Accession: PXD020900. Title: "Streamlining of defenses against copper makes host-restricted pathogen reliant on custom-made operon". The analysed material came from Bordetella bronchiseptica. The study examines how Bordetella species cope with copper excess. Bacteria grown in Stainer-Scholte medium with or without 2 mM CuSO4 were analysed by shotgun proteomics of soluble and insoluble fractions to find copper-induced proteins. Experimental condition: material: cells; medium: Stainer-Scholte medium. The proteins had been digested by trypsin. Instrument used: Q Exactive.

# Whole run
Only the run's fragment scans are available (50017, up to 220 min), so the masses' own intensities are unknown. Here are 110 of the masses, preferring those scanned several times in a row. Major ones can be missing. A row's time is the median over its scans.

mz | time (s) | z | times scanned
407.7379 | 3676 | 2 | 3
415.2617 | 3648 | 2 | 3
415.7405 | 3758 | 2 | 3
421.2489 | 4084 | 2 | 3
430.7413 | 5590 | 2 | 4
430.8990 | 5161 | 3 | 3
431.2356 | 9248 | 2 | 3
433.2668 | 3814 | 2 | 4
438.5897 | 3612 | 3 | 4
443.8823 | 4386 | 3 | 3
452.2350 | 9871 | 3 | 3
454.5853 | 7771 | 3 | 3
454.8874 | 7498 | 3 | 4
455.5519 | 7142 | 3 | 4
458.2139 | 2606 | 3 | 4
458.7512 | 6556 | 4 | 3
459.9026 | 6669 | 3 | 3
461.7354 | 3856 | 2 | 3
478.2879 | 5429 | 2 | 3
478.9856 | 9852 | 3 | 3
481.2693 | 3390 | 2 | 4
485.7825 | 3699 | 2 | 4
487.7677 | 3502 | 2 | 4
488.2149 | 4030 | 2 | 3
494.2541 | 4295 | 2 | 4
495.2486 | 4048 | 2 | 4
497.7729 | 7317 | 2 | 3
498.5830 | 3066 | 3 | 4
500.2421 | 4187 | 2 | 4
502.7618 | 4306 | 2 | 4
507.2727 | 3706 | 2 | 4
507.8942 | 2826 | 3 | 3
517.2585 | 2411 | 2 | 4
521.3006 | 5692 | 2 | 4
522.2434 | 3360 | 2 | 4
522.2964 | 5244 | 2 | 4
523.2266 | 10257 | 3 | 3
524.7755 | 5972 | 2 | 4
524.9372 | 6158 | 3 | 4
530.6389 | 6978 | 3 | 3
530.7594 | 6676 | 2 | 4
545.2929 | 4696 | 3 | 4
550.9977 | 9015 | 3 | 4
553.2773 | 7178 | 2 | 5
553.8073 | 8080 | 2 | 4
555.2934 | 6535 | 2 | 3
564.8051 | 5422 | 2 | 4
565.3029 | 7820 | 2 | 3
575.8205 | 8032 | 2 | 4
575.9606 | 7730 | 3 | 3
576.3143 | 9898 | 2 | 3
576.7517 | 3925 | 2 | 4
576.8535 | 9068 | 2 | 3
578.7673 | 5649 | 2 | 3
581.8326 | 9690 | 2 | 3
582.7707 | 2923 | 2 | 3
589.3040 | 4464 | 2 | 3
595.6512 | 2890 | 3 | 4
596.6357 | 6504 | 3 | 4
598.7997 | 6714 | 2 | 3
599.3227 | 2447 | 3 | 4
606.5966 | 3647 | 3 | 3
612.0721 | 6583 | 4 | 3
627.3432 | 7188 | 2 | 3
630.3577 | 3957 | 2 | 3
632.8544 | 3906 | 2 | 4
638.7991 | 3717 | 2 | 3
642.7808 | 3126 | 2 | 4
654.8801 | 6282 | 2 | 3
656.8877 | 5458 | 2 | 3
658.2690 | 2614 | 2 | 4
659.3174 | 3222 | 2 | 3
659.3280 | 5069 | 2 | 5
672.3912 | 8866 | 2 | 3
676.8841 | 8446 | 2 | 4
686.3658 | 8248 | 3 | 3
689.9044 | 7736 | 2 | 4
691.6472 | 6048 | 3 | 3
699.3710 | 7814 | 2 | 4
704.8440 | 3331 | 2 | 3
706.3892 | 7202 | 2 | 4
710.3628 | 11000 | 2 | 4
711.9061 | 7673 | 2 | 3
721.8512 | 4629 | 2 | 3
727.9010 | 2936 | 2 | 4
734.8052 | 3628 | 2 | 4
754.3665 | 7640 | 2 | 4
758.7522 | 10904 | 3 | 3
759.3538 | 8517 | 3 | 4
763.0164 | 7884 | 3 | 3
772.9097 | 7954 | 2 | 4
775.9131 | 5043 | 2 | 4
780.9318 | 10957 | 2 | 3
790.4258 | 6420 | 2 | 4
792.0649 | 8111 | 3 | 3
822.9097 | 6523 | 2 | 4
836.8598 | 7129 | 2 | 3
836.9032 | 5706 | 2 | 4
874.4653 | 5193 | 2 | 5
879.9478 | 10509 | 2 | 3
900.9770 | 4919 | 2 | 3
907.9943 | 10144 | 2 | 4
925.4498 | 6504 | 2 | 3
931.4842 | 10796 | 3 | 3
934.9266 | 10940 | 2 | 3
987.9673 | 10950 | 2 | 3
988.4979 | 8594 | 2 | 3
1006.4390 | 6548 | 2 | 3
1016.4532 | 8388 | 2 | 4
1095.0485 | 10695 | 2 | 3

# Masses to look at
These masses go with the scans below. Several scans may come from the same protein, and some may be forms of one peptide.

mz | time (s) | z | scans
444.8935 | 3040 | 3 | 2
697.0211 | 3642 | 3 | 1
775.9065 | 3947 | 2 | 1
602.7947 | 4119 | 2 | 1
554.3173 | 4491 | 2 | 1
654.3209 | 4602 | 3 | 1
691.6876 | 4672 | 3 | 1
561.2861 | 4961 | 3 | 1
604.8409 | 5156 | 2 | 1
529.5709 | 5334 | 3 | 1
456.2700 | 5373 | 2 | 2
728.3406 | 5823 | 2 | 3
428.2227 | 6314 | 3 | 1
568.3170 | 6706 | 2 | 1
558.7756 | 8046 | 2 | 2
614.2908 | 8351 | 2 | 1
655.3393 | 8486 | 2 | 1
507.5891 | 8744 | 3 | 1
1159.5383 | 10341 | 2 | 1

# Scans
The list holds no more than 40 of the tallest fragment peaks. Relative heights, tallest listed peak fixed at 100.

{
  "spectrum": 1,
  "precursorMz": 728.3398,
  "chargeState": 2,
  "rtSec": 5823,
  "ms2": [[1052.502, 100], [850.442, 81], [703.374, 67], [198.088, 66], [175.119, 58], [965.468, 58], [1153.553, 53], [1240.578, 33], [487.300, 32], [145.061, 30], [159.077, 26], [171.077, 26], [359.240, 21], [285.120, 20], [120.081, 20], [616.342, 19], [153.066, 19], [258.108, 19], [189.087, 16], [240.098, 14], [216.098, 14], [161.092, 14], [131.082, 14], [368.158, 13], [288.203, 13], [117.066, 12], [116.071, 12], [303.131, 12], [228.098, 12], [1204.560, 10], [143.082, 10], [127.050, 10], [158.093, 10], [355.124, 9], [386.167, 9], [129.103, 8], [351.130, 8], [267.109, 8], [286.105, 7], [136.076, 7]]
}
Interpretation: GSASTSDFSEQALR
Confidence: 0.99
From: TldD/PmbA family protein (L490_4180, A0ABR4RII5)
What each peak is:
m/z 1052.502: y9
m/z 850.442: y7
m/z 703.374: y6
m/z 198.088: b3-H2O
m/z 175.119: y1
m/z 965.468: y8
m/z 1153.553: y10
m/z 1240.578: y11
m/z 487.300: y4
m/z 145.061: b2
m/z 159.077: internal SA
m/z 171.077: internal ST-H2O
m/z 359.240: y3
m/z 285.120: b4-H2O
m/z 120.081: imm F
m/z 616.342: y5
m/z 258.108: internal EQ
m/z 189.087: internal ST
m/z 240.098: internal EQ-H2O
m/z 216.098: b3
m/z 161.092: internal ST-CO
m/z 131.082: internal SA-CO
m/z 288.203: y2
m/z 117.066: a2
m/z 303.131: b4
m/z 127.050: b2-H2O
m/z 158.093: y1-NH3
m/z 386.167: b5-H2O

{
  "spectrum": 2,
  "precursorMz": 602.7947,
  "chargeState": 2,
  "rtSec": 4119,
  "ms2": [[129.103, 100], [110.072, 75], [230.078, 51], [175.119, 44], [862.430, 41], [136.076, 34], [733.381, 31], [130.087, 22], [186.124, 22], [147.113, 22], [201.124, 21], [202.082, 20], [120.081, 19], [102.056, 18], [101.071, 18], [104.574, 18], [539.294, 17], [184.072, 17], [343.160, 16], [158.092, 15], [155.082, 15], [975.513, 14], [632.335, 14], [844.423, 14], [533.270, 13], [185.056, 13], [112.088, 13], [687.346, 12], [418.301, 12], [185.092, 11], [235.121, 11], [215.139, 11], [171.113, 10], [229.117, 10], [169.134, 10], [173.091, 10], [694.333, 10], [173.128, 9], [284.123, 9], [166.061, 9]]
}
Interpretation: NDIETVEQTR
Confidence: 0.99
From: TldD/PmbA family protein (L490_4180, A0ABR4RII5)
What each peak is:
m/z 230.078: b2
m/z 175.119: y1
m/z 862.430: y7
m/z 733.381: y6
m/z 202.082: a2
m/z 102.056: imm E
m/z 101.071: imm Q
m/z 343.160: b3
m/z 158.092: y1-NH3
m/z 975.513: y8
m/z 632.335: y5
m/z 844.423: y7-H2O
m/z 533.270: y4
m/z 112.088: imm R-NH3

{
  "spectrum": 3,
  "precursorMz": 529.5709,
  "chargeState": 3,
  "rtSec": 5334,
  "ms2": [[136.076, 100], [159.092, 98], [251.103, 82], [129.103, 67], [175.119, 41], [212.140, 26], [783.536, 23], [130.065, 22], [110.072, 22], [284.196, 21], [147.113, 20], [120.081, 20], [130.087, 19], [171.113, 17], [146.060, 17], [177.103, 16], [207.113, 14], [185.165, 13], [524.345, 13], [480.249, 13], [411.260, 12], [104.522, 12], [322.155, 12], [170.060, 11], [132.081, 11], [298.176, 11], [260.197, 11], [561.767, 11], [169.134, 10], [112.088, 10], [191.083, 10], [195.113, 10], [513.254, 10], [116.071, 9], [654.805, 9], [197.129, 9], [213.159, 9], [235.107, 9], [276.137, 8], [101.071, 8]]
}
Interpretation: DYWYTSDRNPNR
Confidence: 0.90
From: TldD/PmbA family protein (L490_4180, A0ABR4RII5)
What each peak is:
m/z 136.076: imm Y
m/z 159.092: imm W
m/z 251.103: a2
m/z 175.119: y1
m/z 561.767: y9^2+
m/z 112.088: imm R-NH3
m/z 654.805: y10^2+

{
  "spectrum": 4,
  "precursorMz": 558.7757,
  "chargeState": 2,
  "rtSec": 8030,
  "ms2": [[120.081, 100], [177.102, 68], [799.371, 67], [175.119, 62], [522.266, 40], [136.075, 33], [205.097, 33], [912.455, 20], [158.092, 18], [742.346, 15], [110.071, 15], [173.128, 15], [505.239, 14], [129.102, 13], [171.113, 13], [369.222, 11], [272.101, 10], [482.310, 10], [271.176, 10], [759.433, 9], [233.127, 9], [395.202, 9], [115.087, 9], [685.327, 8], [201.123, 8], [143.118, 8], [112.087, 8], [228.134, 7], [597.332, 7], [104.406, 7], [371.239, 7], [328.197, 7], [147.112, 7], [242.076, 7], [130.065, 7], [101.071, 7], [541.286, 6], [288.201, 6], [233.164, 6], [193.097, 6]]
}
Interpretation: GFLGGYPYSR
Confidence: 0.99
From: TldD/PmbA family protein (L490_4180, A0ABR4RII5)
What each peak is:
m/z 120.081: imm F
m/z 177.102: a2
m/z 799.371: y7
m/z 175.119: y1
m/z 522.266: y4
m/z 136.075: imm Y
m/z 205.097: b2
m/z 912.455: y8
m/z 158.092: y1-NH3
m/z 742.346: y6
m/z 505.239: y4-NH3
m/z 171.113: internal LG
m/z 685.327: y5
m/z 143.118: internal LG-CO
m/z 112.087: imm R-NH3
m/z 228.134: internal LGG

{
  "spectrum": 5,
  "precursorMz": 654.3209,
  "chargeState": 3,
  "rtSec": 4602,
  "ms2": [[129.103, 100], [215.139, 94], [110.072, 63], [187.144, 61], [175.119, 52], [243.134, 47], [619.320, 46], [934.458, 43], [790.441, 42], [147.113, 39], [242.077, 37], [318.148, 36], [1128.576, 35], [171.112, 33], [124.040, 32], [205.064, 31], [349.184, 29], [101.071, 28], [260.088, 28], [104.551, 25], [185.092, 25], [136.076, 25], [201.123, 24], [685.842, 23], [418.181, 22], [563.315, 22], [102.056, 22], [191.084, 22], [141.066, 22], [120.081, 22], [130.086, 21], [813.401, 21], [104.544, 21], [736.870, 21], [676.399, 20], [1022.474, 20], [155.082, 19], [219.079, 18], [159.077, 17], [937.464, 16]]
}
Interpretation: LGM(+15.99)ATTGNAGGSHNLTLSSR
Confidence: 0.90
From: TldD/PmbA family protein (L490_4180, A0ABR4RII5)
What each peak is:
m/z 110.072: imm H
m/z 175.119: y1
m/z 790.441: y7
m/z 318.148: b3
m/z 1128.576: y11
m/z 171.112: b2
m/z 349.184: y3
m/z 685.842: y14^2+
m/z 563.315: y5
m/z 813.401: y17-H2O^2+
m/z 676.399: y6

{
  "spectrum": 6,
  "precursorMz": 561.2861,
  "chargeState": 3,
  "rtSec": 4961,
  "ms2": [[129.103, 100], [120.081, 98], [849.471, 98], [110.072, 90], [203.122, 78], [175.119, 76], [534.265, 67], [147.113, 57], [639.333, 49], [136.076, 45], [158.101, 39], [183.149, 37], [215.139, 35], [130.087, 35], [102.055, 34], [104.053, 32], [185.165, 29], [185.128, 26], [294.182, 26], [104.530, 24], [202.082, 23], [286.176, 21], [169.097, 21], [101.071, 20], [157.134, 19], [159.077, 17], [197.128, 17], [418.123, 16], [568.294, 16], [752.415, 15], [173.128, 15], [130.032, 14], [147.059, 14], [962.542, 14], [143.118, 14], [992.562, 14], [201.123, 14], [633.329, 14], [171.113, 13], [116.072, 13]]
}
Interpretation: MVNSSNSLPIAANHAR
Confidence: 0.90
From: TldD/PmbA family protein (L490_4180, A0ABR4RII5)
What each peak is:
m/z 849.471: y8
m/z 110.072: imm H
m/z 203.122: a2
m/z 175.119: y1
m/z 639.333: y6
m/z 104.053: imm M
m/z 568.294: y5
m/z 752.415: y7

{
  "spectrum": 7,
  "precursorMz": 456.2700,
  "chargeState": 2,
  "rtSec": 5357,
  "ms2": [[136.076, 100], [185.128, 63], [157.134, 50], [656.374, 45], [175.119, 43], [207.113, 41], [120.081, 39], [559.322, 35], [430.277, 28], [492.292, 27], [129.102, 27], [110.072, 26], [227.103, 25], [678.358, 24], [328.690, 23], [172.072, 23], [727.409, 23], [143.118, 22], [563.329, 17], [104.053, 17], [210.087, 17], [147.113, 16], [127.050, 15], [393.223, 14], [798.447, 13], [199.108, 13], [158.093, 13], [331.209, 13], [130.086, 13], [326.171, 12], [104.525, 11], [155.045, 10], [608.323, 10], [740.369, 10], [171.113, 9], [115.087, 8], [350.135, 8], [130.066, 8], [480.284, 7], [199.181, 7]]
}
Interpretation: LAAPEVVGR
Confidence: 0.99
From: TldD/PmbA family protein (L490_4180, A0ABR4RII5)
What each peak is:
m/z 185.128: b2
m/z 157.134: a2
m/z 656.374: y6
m/z 175.119: y1
m/z 559.322: y5
m/z 430.277: y4
m/z 328.690: y6^2+
m/z 727.409: y7
m/z 798.447: y8
m/z 158.093: y1-NH3
m/z 331.209: y3
m/z 326.171: internal PEV

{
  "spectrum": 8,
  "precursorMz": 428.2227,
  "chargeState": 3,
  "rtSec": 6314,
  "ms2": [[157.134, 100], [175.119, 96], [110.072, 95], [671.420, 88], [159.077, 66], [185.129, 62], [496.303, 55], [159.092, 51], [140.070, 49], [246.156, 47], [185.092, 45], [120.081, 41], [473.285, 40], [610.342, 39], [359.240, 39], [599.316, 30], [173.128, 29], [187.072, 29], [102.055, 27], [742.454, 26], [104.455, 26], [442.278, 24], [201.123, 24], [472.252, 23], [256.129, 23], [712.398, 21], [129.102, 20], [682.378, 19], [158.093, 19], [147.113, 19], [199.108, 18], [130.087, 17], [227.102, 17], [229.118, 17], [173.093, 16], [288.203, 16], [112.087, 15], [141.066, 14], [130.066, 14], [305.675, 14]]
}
Interpretation: ETVEAAWHIAR
Confidence: 0.99
From: TldD/PmbA family protein (L490_4180, A0ABR4RII5)
What each peak is:
m/z 175.119: y1
m/z 110.072: imm H
m/z 496.303: y4
m/z 159.092: imm W
m/z 246.156: y2
m/z 359.240: y3
m/z 102.055: a1
m/z 682.378: y5
m/z 158.093: y1-NH3
m/z 112.087: imm R-NH3

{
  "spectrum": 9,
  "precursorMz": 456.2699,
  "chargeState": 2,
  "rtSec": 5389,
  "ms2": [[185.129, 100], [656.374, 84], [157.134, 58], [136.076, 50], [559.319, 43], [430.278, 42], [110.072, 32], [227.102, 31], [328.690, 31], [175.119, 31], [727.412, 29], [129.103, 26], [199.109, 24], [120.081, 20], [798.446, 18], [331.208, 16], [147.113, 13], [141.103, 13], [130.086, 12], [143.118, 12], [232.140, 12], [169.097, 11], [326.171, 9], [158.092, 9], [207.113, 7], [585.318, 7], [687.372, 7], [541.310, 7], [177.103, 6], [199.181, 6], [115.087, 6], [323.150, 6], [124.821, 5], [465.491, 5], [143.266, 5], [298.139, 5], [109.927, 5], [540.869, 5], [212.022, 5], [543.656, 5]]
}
The same precursor as scan 7. Recurring here: that scan's y1, y3, y4, y5, y6, y6^2+, y7 and y8.
Interpretation: LAAPEVVGR
Confidence: 0.99
From: TldD/PmbA family protein (L490_4180, A0ABR4RII5)
What each peak is:
m/z 185.129: b2
m/z 656.374: y6
m/z 157.134: a2
m/z 559.319: y5
m/z 430.278: y4
m/z 227.102: internal PE
m/z 328.690: y6^2+
m/z 175.119: y1
m/z 727.412: y7
m/z 199.109: internal PE-CO
m/z 798.446: y8
m/z 331.208: y3
m/z 141.103: internal AP-CO
m/z 232.140: y2
m/z 169.097: internal AP
m/z 326.171: internal PEV
m/z 158.092: y1-NH3
m/z 541.310: y5-H2O
m/z 298.139: internal APE

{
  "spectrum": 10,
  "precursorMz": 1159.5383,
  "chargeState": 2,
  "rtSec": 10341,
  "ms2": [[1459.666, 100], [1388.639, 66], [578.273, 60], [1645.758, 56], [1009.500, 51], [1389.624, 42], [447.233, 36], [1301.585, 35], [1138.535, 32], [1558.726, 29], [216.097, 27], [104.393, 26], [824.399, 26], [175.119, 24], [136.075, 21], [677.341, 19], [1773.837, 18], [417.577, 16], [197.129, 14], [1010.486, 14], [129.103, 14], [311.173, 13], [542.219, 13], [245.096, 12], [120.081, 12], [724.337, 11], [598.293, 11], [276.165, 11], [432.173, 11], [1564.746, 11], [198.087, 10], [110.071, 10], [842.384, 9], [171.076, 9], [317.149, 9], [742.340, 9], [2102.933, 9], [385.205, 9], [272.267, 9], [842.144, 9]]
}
Interpretation: ITNTDGASVASYEGQFVMGNTR
Confidence: 0.99
From: TldD/PmbA family protein (L490_4180, A0ABR4RII5)
What each peak is:
m/z 1459.666: y13
m/z 1388.639: y12
m/z 578.273: y5
m/z 1645.758: y15
m/z 1009.500: y9
m/z 447.233: y4
m/z 1301.585: y11
m/z 1138.535: y10
m/z 1558.726: y14
m/z 216.097: internal TN
m/z 824.399: y7
m/z 175.119: y1
m/z 136.075: imm Y
m/z 677.341: y6
m/z 1773.837: y17
m/z 197.129: b2-H2O
m/z 311.173: b3-H2O
m/z 120.081: imm F
m/z 276.165: y2
m/z 432.173: internal TNTD
m/z 198.087: internal TN-H2O
m/z 842.384: b9-NH3
m/z 742.340: b8-H2O

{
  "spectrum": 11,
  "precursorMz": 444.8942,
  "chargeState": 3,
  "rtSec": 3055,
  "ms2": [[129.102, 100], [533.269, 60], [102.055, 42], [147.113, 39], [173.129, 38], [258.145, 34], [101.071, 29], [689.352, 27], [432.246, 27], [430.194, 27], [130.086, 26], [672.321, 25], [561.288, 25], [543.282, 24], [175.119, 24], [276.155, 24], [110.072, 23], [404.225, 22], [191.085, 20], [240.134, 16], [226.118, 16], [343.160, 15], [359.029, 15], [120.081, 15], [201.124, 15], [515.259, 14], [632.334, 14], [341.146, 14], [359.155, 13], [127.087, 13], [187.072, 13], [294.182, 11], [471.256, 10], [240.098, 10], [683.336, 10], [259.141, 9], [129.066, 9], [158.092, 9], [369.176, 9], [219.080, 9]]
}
Relative to scan 2, the neutral mass is about 128.09 Da heavier. Recurring here: that scan's y1, y4 and y5. Moved by the same mass: scan 2's b3 to 471.256 (b4 here).
Interpretation: KNDIETVEQTR
Confidence: 0.90
From: TldD/PmbA family protein (L490_4180, A0ABR4RII5)
What each peak is:
m/z 533.269: y4
m/z 102.055: imm E
m/z 101.071: imm Q
m/z 175.119: y1
m/z 404.225: y3
m/z 226.118: b2-NH3
m/z 343.160: internal NDI
m/z 515.259: y4-H2O
m/z 632.334: y5
m/z 341.146: b3-NH3
m/z 471.256: b4
m/z 683.336: b6-H2O
m/z 259.141: y2-NH3
m/z 158.092: y1-NH3
Further peaks fit a co-eluting peptide: DKDALTQEGVEK/3 at m/z 444.89, with y1 147.113, y2 276.155, b3 359.155, b4 430.194, y4 432.246, y5 561.288

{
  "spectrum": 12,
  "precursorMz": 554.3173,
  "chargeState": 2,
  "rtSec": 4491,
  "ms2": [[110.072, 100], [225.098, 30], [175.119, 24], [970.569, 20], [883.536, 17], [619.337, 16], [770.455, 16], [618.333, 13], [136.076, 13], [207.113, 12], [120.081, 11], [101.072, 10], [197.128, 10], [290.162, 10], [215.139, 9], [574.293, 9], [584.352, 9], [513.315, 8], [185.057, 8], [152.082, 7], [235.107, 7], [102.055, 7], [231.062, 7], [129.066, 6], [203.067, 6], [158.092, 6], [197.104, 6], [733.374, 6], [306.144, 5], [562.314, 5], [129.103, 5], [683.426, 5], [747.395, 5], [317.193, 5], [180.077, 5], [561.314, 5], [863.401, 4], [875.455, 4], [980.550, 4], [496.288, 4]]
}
Interpretation: HSLSVAPIAGR
Confidence: 0.99
From: TldD/PmbA family protein (L490_4180, A0ABR4RII5)
What each peak is:
m/z 110.072: imm H
m/z 225.098: b2
m/z 175.119: y1
m/z 970.569: y10
m/z 883.536: y9
m/z 770.455: y8
m/z 101.072: internal AG-CO
m/z 584.352: y6
m/z 513.315: y5
m/z 129.066: internal AG
m/z 158.092: y1-NH3
m/z 197.104: a2
m/z 683.426: y7
m/z 496.288: y5-NH3

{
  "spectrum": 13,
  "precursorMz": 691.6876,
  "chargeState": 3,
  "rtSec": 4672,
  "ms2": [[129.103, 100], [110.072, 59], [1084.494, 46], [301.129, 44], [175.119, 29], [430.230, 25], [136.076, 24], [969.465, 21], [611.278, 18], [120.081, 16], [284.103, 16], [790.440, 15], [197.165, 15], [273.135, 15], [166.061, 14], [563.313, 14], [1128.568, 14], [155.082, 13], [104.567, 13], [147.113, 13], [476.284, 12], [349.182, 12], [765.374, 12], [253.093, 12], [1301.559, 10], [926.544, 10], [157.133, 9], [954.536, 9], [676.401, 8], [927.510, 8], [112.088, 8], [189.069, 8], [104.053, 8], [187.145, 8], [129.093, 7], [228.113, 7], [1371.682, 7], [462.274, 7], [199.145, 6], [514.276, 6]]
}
Relative to scan 5, this peptide measures about 112.10 Da heavier. Shared peaks include that scan's y1, y3, y5, y6, y7 and y11.
Interpretation: KLGMATTGNAGGSHNLTLSSR
Confidence: 0.90
From: TldD/PmbA family protein (L490_4180, A0ABR4RII5)
What each peak is:
m/z 110.072: imm H
m/z 175.119: y1
m/z 790.440: y7
m/z 563.313: y5
m/z 1128.568: y11
m/z 349.182: y3
m/z 676.401: y6
m/z 927.510: y8
m/z 112.088: imm R-NH3
m/z 104.053: imm M
m/z 462.274: y4

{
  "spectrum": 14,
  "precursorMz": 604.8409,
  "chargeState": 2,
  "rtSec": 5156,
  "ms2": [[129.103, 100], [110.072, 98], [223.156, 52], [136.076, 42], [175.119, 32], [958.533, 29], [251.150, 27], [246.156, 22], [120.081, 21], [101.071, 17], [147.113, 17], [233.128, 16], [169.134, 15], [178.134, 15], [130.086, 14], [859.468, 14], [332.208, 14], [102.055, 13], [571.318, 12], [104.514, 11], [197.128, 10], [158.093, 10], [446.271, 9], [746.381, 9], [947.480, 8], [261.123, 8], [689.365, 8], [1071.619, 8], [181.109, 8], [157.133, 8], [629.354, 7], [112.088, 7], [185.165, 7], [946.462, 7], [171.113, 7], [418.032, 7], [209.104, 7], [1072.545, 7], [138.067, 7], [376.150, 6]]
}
Interpretation: HIVAVGADAISR
Confidence: 0.99
From: TldD/PmbA family protein (L490_4180, A0ABR4RII5)
What each peak is:
m/z 110.072: imm H
m/z 223.156: a2
m/z 175.119: y1
m/z 958.533: y10
m/z 251.150: b2
m/z 859.468: y9
m/z 332.208: b3-H2O
m/z 158.093: y1-NH3
m/z 446.271: y4
m/z 689.365: y7
m/z 1071.619: y11
m/z 112.088: imm R-NH3
m/z 171.113: internal VA

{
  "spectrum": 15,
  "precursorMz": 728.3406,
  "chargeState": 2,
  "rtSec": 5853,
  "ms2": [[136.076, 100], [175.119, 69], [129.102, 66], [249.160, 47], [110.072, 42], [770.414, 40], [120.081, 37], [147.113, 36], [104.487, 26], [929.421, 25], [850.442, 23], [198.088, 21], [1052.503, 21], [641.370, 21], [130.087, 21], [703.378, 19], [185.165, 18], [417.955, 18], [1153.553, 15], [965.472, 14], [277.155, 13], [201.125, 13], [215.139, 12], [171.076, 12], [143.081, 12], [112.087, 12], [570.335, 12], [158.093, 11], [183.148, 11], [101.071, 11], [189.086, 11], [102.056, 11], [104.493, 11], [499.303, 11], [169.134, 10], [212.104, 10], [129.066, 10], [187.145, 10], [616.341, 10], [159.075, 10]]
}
Same precursor as scan 1. The peaks in common include that scan's y1, y5, y6, y7, y8, y9 and y10.
Interpretation: GSASTSDFSEQALR
Confidence: 0.99
From: TldD/PmbA family protein (L490_4180, A0ABR4RII5)
What each peak is:
m/z 175.119: y1
m/z 120.081: imm F
m/z 850.442: y7
m/z 198.088: b3-H2O
m/z 1052.503: y9
m/z 703.378: y6
m/z 1153.553: y10
m/z 965.472: y8
m/z 112.087: imm R-NH3
m/z 158.093: y1-NH3
m/z 101.071: imm Q
m/z 102.056: imm E
m/z 616.341: y5

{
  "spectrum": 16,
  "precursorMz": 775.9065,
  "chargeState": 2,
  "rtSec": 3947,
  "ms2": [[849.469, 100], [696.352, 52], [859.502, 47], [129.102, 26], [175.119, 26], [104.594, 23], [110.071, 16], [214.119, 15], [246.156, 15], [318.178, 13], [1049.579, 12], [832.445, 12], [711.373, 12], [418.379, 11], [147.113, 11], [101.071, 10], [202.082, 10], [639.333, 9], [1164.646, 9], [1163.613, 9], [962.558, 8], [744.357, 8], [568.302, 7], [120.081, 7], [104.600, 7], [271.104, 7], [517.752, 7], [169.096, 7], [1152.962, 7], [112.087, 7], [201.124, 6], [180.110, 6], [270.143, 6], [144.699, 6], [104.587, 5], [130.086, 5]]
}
Against scan 6, the neutral mass is about 131.04 Da lighter. Recurring here: scan 6's y1, y5, y6 and y8.
Interpretation: VNSSNSLPIAANHAR
Confidence: 0.99
From: TldD/PmbA family protein (L490_4180, A0ABR4RII5)
What each peak is:
m/z 849.469: y8
m/z 175.119: y1
m/z 110.071: imm H
m/z 214.119: b2
m/z 246.156: y2
m/z 1049.579: y10
m/z 832.445: y8-NH3
m/z 202.082: internal NS
m/z 639.333: y6
m/z 1163.613: y11
m/z 962.558: y9
m/z 568.302: y5
m/z 112.087: imm R-NH3
m/z 201.124: internal SL

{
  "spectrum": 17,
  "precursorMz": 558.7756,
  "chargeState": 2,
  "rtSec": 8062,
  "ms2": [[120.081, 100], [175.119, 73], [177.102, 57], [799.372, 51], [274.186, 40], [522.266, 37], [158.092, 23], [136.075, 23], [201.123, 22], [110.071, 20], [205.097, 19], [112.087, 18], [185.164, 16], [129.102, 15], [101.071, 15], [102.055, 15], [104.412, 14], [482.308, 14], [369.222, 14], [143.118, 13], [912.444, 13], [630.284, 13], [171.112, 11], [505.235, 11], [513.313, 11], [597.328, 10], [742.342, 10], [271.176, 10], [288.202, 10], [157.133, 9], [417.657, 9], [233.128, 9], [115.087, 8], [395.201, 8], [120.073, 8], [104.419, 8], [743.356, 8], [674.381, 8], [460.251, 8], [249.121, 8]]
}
The same precursor as scan 4. Shared peaks include that scan's b2, y1, y4 and y7.
Interpretation: GFLGGYPYSR
Confidence: 0.99
From: TldD/PmbA family protein (L490_4180, A0ABR4RII5)
What each peak is:
m/z 120.081: imm F
m/z 175.119: y1
m/z 177.102: a2
m/z 799.372: y7
m/z 522.266: y4
m/z 158.092: y1-NH3
m/z 136.075: imm Y
m/z 205.097: b2
m/z 112.087: imm R-NH3
m/z 143.118: internal LG-CO
m/z 171.112: internal LG
m/z 505.235: y4-NH3

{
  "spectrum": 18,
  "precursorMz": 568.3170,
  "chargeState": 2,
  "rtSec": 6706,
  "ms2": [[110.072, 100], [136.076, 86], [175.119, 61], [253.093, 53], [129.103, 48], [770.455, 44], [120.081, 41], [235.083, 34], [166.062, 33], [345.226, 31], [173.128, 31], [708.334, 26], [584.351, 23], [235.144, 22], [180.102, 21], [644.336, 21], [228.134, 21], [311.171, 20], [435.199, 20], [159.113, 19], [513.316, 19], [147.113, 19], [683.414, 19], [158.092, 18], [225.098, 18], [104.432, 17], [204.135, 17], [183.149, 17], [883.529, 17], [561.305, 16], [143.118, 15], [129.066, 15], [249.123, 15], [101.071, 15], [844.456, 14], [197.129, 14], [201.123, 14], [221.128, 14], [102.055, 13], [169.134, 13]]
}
Compared with scan 12, this peptide measures about 28.00 Da heavier. Shared peaks include that scan's y1, y5, y6, y7, y8 and y9. Shifted by that mass: scan 12's b2 to 253.093.
Interpretation: (+27.99)-HSLSVAPIAGR
Confidence: 0.85
From: TldD/PmbA family protein (L490_4180, A0ABR4RII5)
What each peak is:
m/z 110.072: imm H
m/z 175.119: y1
m/z 253.093: b2
m/z 770.455: y8
m/z 235.083: b2-H2O
m/z 166.062: b1
m/z 173.128: internal SL-CO
m/z 584.351: y6
m/z 435.199: b4-H2O
m/z 513.316: y5
m/z 683.414: y7
m/z 158.092: y1-NH3
m/z 225.098: a2
m/z 883.529: y9
m/z 129.066: internal AG
m/z 101.071: internal AG-CO
m/z 201.123: internal SL

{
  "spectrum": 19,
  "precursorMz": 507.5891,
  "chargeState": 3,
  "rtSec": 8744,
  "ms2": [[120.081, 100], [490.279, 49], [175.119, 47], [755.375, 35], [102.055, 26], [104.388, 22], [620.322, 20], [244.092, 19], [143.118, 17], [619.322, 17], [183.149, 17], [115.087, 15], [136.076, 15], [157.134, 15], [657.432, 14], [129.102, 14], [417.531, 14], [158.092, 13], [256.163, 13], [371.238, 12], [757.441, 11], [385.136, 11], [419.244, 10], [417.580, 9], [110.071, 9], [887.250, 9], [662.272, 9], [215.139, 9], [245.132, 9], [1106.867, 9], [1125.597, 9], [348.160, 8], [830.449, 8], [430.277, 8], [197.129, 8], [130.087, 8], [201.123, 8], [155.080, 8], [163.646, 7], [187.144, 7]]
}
Interpretation: LTRPGDDFEAMLR
Confidence: 0.99
From: TldD/PmbA family protein (L490_4180, A0ABR4RII5)
What each peak is:
m/z 120.081: imm F
m/z 490.279: y4
m/z 175.119: y1
m/z 755.375: b7
m/z 102.055: imm E
m/z 619.322: y5
m/z 158.092: y1-NH3
m/z 371.238: b3
m/z 385.136: internal PGDD
m/z 419.244: y3
m/z 215.139: b2
m/z 245.132: internal ML
m/z 197.129: b2-H2O
m/z 155.080: internal PG
m/z 187.144: a2

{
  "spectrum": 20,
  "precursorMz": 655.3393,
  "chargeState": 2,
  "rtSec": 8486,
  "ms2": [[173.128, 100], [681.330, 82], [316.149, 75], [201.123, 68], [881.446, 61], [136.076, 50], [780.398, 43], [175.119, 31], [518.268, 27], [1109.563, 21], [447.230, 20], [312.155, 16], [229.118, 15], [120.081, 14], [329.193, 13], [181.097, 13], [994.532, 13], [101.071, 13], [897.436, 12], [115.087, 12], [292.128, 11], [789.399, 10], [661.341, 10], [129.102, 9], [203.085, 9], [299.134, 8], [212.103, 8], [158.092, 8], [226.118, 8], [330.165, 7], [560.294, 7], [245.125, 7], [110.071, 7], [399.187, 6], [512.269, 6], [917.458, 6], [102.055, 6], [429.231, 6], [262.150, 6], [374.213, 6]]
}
Interpretation: SLDLTVYAGQSR
Confidence: 0.99
From: TldD/PmbA family protein (L490_4180, A0ABR4RII5)
What each peak is:
m/z 173.128: a2
m/z 681.330: y6
m/z 316.149: b3
m/z 201.123: b2
m/z 881.446: y8
m/z 136.076: imm Y
m/z 780.398: y7
m/z 175.119: y1
m/z 518.268: y5
m/z 1109.563: y10
m/z 447.230: y4
m/z 312.155: internal DLT-H2O
m/z 229.118: internal LD
m/z 994.532: y9
m/z 101.071: imm Q
m/z 292.128: internal YAG
m/z 158.092: y1-NH3
m/z 330.165: internal DLT
m/z 245.125: y2-NH3
m/z 512.269: b5-H2O
m/z 429.231: b4
m/z 262.150: y2

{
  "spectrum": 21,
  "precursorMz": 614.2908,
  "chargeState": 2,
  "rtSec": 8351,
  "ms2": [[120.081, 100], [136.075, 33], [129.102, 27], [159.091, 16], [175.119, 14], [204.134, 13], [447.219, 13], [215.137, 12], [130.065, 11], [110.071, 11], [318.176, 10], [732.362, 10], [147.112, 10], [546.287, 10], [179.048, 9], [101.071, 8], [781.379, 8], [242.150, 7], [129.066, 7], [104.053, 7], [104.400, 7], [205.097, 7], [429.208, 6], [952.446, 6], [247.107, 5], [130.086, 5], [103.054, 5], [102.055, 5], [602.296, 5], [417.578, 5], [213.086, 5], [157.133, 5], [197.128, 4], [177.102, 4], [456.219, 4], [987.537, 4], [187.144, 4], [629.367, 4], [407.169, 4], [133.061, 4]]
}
Interpretation: GAFGYWVENGK
Confidence: 0.99
From: TldD/PmbA family protein (L490_4180, A0ABR4RII5)
What each peak is:
m/z 120.081: imm F
m/z 136.075: imm Y
m/z 129.102: y1-H2O
m/z 159.091: imm W
m/z 204.134: y2
m/z 447.219: y4
m/z 318.176: y3
m/z 732.362: y6
m/z 147.112: y1
m/z 546.287: y5
m/z 101.071: a2
m/z 129.066: b2
m/z 205.097: internal FG
m/z 429.208: y4-H2O
m/z 952.446: y8
m/z 130.086: y1-NH3
m/z 102.055: imm E
m/z 177.102: internal FG-CO
m/z 407.169: internal GYW

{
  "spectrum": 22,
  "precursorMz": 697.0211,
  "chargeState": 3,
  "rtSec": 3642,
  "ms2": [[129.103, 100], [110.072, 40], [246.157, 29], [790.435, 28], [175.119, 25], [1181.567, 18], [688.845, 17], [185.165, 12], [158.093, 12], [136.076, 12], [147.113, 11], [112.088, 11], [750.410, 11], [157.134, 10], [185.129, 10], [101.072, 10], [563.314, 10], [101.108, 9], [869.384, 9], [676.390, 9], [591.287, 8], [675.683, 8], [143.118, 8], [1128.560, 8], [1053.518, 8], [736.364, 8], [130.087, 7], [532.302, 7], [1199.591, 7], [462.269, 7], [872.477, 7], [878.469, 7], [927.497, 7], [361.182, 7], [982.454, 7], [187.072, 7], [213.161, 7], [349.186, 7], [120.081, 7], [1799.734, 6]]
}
Compared with scan 13, the neutral mass is about 16.00 Da heavier. Shared peaks include scan 13's y1, y3, y4, y5, y6, y7, y8 and y11.
Interpretation: KLGM(+15.99)ATTGNAGGSHNLTLSSR
Confidence: 0.99
From: TldD/PmbA family protein (L490_4180, A0ABR4RII5)
What each peak is:
m/z 110.072: imm H
m/z 790.435: y7
m/z 175.119: y1
m/z 158.093: y1-NH3
m/z 112.088: imm R-NH3
m/z 563.314: y5
m/z 101.108: a1
m/z 676.390: y6
m/z 675.683: parent-CH4SO^3+
m/z 1128.560: y11
m/z 736.364: y15^2+
m/z 1199.591: y12
m/z 462.269: y4
m/z 927.497: y8
m/z 349.186: y3

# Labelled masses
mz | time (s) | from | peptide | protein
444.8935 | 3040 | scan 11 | KNDIETVEQTR | TldD/PmbA family protein (A0ABR4RII5)
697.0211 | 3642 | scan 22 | KLGM(+15.99)ATTGNAGGSHNLTLSSR | TldD/PmbA family protein (A0ABR4RII5)
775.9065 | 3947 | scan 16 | VNSSNSLPIAANHAR | TldD/PmbA family protein (A0ABR4RII5)
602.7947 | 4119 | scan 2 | NDIETVEQTR | TldD/PmbA family protein (A0ABR4RII5)
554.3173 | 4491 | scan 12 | HSLSVAPIAGR | TldD/PmbA family protein (A0ABR4RII5)
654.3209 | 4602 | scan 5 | LGM(+15.99)ATTGNAGGSHNLTLSSR | TldD/PmbA family protein (A0ABR4RII5)
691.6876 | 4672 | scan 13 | KLGMATTGNAGGSHNLTLSSR | TldD/PmbA family protein (A0ABR4RII5)
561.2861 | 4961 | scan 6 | MVNSSNSLPIAANHAR | TldD/PmbA family protein (A0ABR4RII5)
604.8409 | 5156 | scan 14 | HIVAVGADAISR | TldD/PmbA family protein (A0ABR4RII5)
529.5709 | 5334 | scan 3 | DYWYTSDRNPNR | TldD/PmbA family protein (A0ABR4RII5)
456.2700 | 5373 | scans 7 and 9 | LAAPEVVGR | TldD/PmbA family protein (A0ABR4RII5)
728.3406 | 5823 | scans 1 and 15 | GSASTSDFSEQALR | TldD/PmbA family protein (A0ABR4RII5)
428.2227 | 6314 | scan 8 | ETVEAAWHIAR | TldD/PmbA family protein (A0ABR4RII5)
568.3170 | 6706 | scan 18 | (+27.99)-HSLSVAPIAGR | TldD/PmbA family protein (A0ABR4RII5)
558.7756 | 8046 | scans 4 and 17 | GFLGGYPYSR | TldD/PmbA family protein (A0ABR4RII5)
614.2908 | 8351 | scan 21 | GAFGYWVENGK | TldD/PmbA family protein (A0ABR4RII5)
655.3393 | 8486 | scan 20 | SLDLTVYAGQSR | TldD/PmbA family protein (A0ABR4RII5)
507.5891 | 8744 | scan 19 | LTRPGDDFEAMLR | TldD/PmbA family protein (A0ABR4RII5)
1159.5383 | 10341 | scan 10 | ITNTDGASVASYEGQFVMGNTR | TldD/PmbA family protein (A0ABR4RII5)

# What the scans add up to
- Scans 1, 2, 3, 4, 5, 6, 7, 8, 9, 10, 11, 12, 13, 14, 15, 16, 17, 18, 19, 20, 21 and 22: 17 peptides of TldD/PmbA family protein (L490_4180, A0ABR4RII5). These scans cover residues 1-16, 52-62, 65-101, 155-197, 204-224, 336-369, 395-405 and 425-436 of its 454 residues.